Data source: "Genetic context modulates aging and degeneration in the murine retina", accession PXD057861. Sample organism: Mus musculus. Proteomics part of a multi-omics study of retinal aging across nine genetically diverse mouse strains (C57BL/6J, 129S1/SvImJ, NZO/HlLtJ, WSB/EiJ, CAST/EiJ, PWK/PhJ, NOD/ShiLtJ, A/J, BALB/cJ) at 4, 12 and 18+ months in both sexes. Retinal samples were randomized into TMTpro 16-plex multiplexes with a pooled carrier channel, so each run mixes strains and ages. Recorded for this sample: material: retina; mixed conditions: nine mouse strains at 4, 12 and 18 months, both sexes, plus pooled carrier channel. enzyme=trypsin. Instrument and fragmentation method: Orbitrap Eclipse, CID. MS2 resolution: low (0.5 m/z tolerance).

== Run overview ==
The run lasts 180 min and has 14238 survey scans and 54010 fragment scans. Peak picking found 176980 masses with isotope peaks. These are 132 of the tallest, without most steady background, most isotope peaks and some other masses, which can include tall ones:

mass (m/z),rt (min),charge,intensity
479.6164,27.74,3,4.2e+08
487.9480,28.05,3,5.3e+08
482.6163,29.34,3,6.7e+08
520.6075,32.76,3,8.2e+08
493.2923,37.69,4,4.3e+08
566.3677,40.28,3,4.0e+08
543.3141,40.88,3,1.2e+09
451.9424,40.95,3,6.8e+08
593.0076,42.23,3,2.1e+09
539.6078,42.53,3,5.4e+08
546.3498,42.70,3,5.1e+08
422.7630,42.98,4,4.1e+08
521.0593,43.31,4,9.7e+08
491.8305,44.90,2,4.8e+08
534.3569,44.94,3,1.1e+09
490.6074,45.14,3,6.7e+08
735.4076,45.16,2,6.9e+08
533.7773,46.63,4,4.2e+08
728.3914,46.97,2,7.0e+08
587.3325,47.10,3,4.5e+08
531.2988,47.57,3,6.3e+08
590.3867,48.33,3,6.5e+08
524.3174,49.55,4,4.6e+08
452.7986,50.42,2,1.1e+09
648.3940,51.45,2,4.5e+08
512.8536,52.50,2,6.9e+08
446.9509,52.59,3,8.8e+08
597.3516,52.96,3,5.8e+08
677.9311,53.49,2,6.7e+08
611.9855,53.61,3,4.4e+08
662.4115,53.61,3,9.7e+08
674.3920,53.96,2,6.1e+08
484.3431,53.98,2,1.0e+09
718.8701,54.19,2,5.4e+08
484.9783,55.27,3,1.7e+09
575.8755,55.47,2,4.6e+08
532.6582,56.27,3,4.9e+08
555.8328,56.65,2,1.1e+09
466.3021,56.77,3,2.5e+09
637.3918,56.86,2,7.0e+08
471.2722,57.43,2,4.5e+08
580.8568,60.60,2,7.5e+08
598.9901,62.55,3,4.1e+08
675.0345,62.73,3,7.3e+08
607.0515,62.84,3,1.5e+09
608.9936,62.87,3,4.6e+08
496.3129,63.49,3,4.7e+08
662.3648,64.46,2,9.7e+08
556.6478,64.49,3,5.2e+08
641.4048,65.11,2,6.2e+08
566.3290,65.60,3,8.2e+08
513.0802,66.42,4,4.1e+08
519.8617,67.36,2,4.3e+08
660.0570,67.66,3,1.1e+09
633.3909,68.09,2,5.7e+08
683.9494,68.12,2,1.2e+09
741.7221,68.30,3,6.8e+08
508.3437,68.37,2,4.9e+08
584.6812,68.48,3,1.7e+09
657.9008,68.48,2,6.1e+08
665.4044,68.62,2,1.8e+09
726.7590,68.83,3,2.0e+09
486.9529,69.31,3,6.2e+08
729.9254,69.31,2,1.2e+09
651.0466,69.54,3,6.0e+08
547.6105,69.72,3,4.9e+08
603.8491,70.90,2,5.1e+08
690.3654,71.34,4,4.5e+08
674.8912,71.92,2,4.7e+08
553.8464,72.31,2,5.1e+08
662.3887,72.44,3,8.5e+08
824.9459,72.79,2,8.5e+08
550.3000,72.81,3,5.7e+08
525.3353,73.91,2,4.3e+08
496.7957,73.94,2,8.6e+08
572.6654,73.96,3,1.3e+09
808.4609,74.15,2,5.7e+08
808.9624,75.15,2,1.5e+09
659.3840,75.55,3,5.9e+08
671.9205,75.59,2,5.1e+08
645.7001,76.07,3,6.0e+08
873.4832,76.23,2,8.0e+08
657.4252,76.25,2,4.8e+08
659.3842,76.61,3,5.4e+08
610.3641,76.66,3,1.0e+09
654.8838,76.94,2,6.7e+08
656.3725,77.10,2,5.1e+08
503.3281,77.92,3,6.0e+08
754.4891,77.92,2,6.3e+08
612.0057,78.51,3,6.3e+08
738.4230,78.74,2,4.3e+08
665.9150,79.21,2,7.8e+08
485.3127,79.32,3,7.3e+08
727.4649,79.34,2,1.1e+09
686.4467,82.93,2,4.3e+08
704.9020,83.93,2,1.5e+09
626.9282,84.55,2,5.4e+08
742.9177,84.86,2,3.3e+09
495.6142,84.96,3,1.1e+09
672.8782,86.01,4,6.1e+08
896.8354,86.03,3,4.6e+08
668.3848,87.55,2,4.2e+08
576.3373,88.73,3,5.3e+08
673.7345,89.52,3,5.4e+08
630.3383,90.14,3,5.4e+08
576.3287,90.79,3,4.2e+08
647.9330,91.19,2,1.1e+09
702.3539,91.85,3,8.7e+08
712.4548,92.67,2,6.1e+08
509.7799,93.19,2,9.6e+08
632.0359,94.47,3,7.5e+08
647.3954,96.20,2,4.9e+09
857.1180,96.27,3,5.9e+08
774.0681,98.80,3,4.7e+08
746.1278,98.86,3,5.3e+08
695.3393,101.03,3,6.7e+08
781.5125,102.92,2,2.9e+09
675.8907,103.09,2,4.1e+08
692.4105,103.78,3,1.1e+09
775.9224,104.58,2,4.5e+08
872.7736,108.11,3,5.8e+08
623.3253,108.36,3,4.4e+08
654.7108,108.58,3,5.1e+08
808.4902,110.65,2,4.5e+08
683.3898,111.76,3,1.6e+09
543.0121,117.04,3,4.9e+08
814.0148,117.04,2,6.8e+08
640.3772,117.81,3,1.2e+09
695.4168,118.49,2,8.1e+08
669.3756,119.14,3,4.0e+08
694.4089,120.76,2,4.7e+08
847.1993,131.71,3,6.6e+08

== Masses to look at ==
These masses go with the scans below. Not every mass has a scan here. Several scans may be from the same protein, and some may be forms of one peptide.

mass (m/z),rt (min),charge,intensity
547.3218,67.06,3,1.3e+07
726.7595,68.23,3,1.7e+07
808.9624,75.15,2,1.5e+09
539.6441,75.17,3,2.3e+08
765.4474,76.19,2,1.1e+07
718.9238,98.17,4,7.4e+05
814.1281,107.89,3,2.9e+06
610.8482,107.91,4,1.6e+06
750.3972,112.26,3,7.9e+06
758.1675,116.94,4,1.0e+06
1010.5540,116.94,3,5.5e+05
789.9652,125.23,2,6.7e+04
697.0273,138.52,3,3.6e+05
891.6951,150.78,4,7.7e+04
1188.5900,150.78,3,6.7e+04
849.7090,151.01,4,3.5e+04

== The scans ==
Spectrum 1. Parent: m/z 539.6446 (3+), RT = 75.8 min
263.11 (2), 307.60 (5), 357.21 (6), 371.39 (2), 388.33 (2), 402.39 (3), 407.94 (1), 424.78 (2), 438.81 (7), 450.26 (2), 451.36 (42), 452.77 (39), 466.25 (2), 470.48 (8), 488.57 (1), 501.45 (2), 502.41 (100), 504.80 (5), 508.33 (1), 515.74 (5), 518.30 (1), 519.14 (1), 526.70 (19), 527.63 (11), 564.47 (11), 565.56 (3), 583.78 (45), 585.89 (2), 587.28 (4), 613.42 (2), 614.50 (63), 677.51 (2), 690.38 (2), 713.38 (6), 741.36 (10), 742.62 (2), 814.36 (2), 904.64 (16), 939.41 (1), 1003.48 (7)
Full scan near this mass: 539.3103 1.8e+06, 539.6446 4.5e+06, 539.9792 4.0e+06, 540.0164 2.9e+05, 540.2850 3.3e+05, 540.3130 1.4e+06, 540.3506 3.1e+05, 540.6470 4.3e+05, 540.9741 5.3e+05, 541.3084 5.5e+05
Proposed sequence: (+304.21)-SYSVYVYK(+304.21) (very high)
Fragment ions: 307.60 y2++ | 357.21 y3++ | 438.81 y4++ | 451.36 y1 | 452.77 b5++ | 502.41 b6++ | 583.78 b7++ | 613.42 y7++ | 614.50 y2 | 713.38 y3 | 741.36 b4 | 904.64 b5 | 1003.48 b6

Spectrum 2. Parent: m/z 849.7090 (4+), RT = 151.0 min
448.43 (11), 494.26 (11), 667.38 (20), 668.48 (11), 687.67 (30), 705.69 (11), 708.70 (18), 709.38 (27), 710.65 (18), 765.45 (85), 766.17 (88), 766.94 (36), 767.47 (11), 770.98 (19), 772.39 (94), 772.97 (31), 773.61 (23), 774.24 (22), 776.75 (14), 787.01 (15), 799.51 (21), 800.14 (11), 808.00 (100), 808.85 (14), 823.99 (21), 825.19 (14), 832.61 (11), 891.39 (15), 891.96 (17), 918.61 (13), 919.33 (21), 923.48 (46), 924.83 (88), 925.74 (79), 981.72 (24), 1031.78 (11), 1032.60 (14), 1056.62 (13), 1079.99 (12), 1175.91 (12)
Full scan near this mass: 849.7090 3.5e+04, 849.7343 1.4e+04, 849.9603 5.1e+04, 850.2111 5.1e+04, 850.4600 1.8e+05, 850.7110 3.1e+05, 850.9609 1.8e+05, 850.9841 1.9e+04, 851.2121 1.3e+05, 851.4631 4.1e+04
Proposed sequence: (+304.21)-NQATGFPSLITIFSAPNYLDVYNNK(+304.21) (high)
Fragment ions: 765.45 b12-H2O++ | 772.39 y10++ | 808.00 y11++ | 891.96 b14++ | 923.48 b6 | 924.83 y13++ | 981.72 y14++ | 1056.62 y6

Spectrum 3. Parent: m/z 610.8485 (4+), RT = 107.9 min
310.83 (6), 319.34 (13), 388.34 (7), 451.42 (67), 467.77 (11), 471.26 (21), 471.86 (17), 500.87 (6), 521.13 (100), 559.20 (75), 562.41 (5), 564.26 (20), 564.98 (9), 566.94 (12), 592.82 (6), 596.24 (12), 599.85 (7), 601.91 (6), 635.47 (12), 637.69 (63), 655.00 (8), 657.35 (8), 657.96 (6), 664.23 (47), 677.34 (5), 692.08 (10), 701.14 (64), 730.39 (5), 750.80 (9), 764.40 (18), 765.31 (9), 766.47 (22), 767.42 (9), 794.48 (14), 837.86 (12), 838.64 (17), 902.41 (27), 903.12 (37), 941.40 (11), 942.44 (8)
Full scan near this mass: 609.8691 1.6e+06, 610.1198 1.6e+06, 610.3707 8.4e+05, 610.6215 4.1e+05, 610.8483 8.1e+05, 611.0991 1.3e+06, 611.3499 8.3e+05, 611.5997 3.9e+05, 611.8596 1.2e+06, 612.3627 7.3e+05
Proposed sequence: (+304.21)-DFINFVSDK(+304.21)EWK(+304.21) (very high)
Fragment ions: 319.34 y2++ | 451.42 y1 | 467.77 y6+++ | 500.87 y7+++ | 521.13 b6++ | 564.26 b7++ | 599.85 y4++ | 637.69 y2 | 657.35 y5++ | 692.08 y6-H2O++ | 701.14 y6++ | 750.80 y7++ | 766.47 y3 | 767.42 y3 13C | 794.48 b4 | 837.86 b9++ | 902.41 b10++ | 941.40 b5 | 942.44 b5 13C

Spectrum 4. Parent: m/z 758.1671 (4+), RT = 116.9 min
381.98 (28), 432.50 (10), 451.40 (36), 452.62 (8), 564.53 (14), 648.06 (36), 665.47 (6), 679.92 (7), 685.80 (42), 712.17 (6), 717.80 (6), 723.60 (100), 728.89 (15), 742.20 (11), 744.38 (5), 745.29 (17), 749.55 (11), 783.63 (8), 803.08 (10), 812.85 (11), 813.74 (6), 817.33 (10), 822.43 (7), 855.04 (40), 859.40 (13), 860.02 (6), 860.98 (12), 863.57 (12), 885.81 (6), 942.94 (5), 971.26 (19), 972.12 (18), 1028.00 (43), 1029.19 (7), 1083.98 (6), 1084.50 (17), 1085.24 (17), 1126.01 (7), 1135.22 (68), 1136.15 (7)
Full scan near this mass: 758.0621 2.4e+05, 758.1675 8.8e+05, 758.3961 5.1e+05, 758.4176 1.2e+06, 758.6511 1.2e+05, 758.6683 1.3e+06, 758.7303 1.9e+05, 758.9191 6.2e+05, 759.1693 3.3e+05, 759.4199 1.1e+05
Proposed sequence: (+304.21)-AIYIHC(+57.02)DMFSVQNGLLTPTLK(+304.21) (very high)
Fragment ions: 381.98 y4++ | 432.50 y5++ | 451.40 y1 | 564.53 y2 | 665.47 y3 | 863.57 y5 | 971.26 b14++ | 1028.00 b15++ | 1084.50 b16++

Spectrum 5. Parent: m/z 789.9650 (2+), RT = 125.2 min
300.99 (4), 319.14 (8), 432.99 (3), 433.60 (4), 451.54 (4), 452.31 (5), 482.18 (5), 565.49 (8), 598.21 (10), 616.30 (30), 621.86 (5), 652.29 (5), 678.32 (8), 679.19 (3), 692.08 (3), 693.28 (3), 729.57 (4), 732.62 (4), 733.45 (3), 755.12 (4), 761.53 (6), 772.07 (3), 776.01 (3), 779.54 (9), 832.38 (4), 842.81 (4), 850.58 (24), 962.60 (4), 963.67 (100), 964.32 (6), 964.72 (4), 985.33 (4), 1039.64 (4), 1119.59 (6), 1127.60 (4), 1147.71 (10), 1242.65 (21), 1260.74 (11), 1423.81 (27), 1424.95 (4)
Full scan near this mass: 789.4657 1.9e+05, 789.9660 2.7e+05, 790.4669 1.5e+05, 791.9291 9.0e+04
Proposed sequence: (+304.21)-FIITALPSIYH (very high)
Fragment ions: 319.14 y2 | 452.31 b1 | 565.49 b2 | 616.30 y5 | 678.32 b3 | 679.19 b3 13C | 761.53 b4-H2O | 779.54 b4 | 850.58 b5 | 963.67 b6 | 1127.60 y10 | 1147.71 b8 | 1242.65 b9-H2O | 1260.74 b9 | 1423.81 b10 | 1424.95 b10 13C

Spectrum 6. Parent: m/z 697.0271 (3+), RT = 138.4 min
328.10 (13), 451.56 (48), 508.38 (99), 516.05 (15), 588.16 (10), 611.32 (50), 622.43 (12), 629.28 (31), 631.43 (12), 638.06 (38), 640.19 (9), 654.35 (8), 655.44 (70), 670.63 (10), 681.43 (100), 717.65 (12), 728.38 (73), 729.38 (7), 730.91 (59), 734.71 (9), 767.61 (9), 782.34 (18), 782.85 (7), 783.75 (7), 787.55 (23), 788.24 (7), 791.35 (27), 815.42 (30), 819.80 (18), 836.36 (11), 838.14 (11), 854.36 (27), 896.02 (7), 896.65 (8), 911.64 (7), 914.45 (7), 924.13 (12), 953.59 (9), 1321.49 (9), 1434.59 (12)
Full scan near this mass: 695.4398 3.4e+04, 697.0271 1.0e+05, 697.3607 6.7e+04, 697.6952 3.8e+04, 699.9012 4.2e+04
Proposed sequence: (+42.01)-AEGDTLVSVDYEIFGK(+304.21) (very high)
Fragment ions: 328.10 y3++ | 508.38 y2 | 611.32 b6-H2O | 629.28 b6 | 638.06 y8++ | 655.44 y3 | 681.43 y9++ | 717.65 b13++ | 728.38 b7 | 729.38 b7 13C | 730.91 y10++ | 782.34 b14-H2O++ | 787.55 y11++ | 791.35 b14++ | 815.42 b8 | 819.80 b15++ | 838.14 y12++ | 914.45 b9 | 924.13 y14++ | 1321.49 b12 | 1434.59 b13

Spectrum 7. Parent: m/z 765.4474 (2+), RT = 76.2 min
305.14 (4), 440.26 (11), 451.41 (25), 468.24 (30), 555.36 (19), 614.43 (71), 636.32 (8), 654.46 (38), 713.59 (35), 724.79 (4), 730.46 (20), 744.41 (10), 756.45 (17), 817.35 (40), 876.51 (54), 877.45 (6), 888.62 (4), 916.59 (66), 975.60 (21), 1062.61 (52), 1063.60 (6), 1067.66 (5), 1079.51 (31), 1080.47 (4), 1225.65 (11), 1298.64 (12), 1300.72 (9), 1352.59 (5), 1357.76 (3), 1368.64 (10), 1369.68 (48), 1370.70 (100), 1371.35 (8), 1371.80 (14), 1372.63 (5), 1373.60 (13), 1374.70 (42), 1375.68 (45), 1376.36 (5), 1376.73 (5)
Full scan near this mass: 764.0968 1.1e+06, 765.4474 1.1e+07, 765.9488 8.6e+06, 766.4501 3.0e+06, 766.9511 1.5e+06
Relative to scan 1, the neutral mass is about 87.03 Da lighter. The peaks in common include scan 1's y1, y2 and y3. Shifted by that mass: that scan's b4 to 654.46 (b3 here), b5 to 817.35 (b4 here), b6 to 916.59 (b5 here).
Proposed sequence: (+304.21)-YSVYVYK(+304.21) (very high)
Fragment ions: 440.26 a1 | 451.41 y1 | 468.24 b1 | 555.36 b2 | 614.43 y2 | 636.32 b3-H2O | 654.46 b3 | 713.59 y3 | 756.45 p-H2O++ | 817.35 b4 | 876.51 y4 | 877.45 y4 13C | 888.62 a5 | 916.59 b5 | 975.60 y5 | 1062.61 y6 | 1063.60 y6 13C | 1079.51 b6 | 1080.47 b6 13C

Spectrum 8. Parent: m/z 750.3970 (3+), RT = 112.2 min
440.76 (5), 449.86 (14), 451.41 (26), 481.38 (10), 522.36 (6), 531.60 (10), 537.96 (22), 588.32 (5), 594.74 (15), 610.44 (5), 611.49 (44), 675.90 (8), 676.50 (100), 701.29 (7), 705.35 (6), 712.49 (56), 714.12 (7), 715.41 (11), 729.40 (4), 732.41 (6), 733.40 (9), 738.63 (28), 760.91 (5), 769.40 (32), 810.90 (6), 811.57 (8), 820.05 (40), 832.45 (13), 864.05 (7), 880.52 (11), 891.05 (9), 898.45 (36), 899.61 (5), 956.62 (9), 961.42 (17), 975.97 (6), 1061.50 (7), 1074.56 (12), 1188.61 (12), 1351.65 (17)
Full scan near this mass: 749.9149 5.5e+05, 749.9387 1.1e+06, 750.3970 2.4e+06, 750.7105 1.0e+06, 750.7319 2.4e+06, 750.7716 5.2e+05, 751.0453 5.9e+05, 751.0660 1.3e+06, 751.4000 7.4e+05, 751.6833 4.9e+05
Proposed sequence: (+304.21)-LVDAEELNYWTC(+57.02)K(+304.21) (very high)
Fragment ions: 449.86 y4++ | 451.41 y1 | 481.38 b6++ | 531.60 y5++ | 537.96 b7++ | 588.32 y6++ | 594.74 b8++ | 611.49 y2 | 676.50 b9++ | 712.49 y3 | 769.40 b10++ | 810.90 b11-H2O++ | 820.05 b11++ | 832.45 b5 | 880.52 y4-H2O | 891.05 b12-H2O++ | 898.45 y4 | 899.61 y4 13C | 961.42 b6 | 1061.50 y5 | 1074.56 b7 | 1188.61 b8 | 1351.65 b9

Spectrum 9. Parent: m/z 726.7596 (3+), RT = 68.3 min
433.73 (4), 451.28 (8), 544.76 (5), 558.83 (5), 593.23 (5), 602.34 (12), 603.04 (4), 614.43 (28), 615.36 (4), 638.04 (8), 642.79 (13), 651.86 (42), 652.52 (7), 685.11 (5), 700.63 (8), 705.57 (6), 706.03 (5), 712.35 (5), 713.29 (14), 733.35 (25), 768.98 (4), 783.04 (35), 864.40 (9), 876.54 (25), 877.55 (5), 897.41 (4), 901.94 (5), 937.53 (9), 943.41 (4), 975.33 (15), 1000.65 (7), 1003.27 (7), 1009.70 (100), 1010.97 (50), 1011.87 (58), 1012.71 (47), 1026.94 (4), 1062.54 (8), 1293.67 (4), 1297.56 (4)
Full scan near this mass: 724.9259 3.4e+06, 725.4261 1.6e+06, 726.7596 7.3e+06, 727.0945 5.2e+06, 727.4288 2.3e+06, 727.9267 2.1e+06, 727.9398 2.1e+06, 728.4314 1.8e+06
Compared with scan 1, this peptide measures about 561.35 Da heavier. Shared peaks include that scan's y1, y2 and y3. Moved by the same mass, divided by the ion's charge: scan 1's b5++ to 733.35 (b7++ here), b6++ to 783.04 (b8++ here), b7++ to 864.40 (b9++ here).
Proposed sequence: (+304.21)-K(+304.21)ESYSVYVYK(+304.21) (very high)
Fragment ions: 433.73 b2++ | 451.28 y1 | 558.83 b4++ | 602.34 b5++ | 614.43 y2 | 615.36 y2 13C | 642.79 b6-H2O++ | 651.86 b6++ | 712.35 y9-H2O++ | 713.29 y3 | 733.35 b7++ | 783.04 b8++ | 864.40 b9++ | 876.54 y4 | 877.55 y4 13C | 975.33 y5 | 1062.54 y6

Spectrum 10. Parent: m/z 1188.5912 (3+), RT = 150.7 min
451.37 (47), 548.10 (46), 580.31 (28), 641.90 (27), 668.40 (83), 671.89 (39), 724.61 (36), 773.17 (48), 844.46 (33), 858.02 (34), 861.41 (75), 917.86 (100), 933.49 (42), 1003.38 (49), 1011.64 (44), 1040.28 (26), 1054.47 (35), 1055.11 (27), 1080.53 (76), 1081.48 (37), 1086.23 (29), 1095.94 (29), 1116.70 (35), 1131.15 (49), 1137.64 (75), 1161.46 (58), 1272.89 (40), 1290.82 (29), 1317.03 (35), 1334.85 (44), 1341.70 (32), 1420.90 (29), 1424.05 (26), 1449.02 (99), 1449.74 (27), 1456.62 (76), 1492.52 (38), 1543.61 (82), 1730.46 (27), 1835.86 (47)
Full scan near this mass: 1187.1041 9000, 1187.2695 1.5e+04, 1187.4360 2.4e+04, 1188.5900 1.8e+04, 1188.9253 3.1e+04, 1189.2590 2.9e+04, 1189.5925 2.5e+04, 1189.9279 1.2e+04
Proposed sequence: (+304.21)-FSEPPAFGPVC(+57.02)DLLWSDPLEDYGSEK(+304.21) (high)
Fragment ions: 451.37 y1 | 580.31 y2 | 668.40 b3 | 724.61 y4 | 844.46 b5-H2O | 861.41 b13++ | 917.86 b14++ | 933.49 b6 | 1054.47 b16++ | 1080.53 b7 | 1081.48 b7 13C | 1137.64 b8 | 1272.89 b20-H2O++ | 1341.70 y9 | 1420.90 b22++ | 1449.02 y23++ or b23++ | 1456.62 y10 | 1492.52 b24++ | 1543.61 y11

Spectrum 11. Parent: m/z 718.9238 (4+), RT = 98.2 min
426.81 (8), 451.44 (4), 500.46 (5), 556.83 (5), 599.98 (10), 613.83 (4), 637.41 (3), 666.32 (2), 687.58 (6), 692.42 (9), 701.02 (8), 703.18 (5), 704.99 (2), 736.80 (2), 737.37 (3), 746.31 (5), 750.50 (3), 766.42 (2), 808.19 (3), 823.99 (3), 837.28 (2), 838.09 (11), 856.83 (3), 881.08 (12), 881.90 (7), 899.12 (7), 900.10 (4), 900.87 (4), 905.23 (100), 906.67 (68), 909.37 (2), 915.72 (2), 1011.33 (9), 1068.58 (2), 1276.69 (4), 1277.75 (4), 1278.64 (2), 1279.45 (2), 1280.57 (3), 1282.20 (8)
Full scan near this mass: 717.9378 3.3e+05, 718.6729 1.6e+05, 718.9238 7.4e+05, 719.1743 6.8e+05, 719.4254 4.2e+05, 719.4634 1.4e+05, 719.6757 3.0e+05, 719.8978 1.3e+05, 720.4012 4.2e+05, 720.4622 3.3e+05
Relative to scan 3, the neutral mass is about 432.30 Da heavier. The peaks in common include that scan's y1, y2, y3, y4++, y6++ and y7++.
Proposed sequence: (+304.21)-K(+304.21)DFINFVSDK(+304.21)EWK(+304.21) (very high)
Fragment ions: 426.81 b2++ | 451.44 y1 | 500.46 b3++ | 556.83 b4++ | 599.98 y4++ | 613.83 b5++ | 637.41 y2 | 687.58 b6++ | 701.02 y6++ | 750.50 y7++ | 766.42 y3 | 823.99 y8++ | 838.09 b9++ | 881.08 y9++ | 1011.33 y11++ | 1068.58 y12++

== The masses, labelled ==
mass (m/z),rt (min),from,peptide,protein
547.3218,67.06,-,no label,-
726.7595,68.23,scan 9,(+304.21)-K(+304.21)ESYSVYVYK(+304.21),H2bc4 (or a close relative)
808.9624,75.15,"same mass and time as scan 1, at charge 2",(+304.21)-SYSVYVYK(+304.21),H2bc4 (or a close relative)
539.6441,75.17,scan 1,(+304.21)-SYSVYVYK(+304.21),H2bc4 (or a close relative)
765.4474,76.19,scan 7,(+304.21)-YSVYVYK(+304.21),H2bc4 (or a close relative)
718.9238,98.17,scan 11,(+304.21)-K(+304.21)DFINFVSDK(+304.21)EWK(+304.21),Tmx1
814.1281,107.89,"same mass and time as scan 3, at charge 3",(+304.21)-DFINFVSDK(+304.21)EWK(+304.21),Tmx1
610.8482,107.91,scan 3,(+304.21)-DFINFVSDK(+304.21)EWK(+304.21),Tmx1
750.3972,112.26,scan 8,(+304.21)-LVDAEELNYWTC(+57.02)K(+304.21),Acsl6
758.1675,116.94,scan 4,(+304.21)-AIYIHC(+57.02)DMFSVQNGLLTPTLK(+304.21),Acsl6
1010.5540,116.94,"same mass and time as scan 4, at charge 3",(+304.21)-AIYIHC(+57.02)DMFSVQNGLLTPTLK(+304.21),Acsl6
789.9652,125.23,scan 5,(+304.21)-FIITALPSIYH,Tmx1
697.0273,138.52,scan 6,(+42.01)-AEGDTLVSVDYEIFGK(+304.21),Acyp1
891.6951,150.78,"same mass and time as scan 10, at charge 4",(+304.21)-FSEPPAFGPVC(+57.02)DLLWSDPLEDYGSEK(+304.21),Ppp3cc
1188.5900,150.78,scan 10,(+304.21)-FSEPPAFGPVC(+57.02)DLLWSDPLEDYGSEK(+304.21),Ppp3cc
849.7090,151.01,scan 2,(+304.21)-NQATGFPSLITIFSAPNYLDVYNNK(+304.21),Ppp3cc

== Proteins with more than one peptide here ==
- Scans 1, 7 and 9: 3 peptides of Histone H2B type 1-C/E/G (H2bc4, Q6ZWY9). These scans cover residues 35-44 of its 126 residues. Each could also come from a close relative.
- Scans 2 and 10: 2 peptides of Serine/threonine-protein phosphatase 2B catalytic subunit gamma isoform (Ppp3cc, P48455). These scans cover residues 214-239 and 290-314 of its 513 residues.
- Scans 3, 5 and 11: 3 peptides of Thioredoxin-related transmembrane protein 1 (Tmx1, Q8VBT0). These scans cover residues 95-105 and 121-133 of its 278 residues.
- Scans 4 and 8: 2 peptides of Long-chain-fatty-acid--CoA ligase 6 (Acsl6, Q91WC3). These scans cover residues 491-503 and 655-675 of its 697 residues.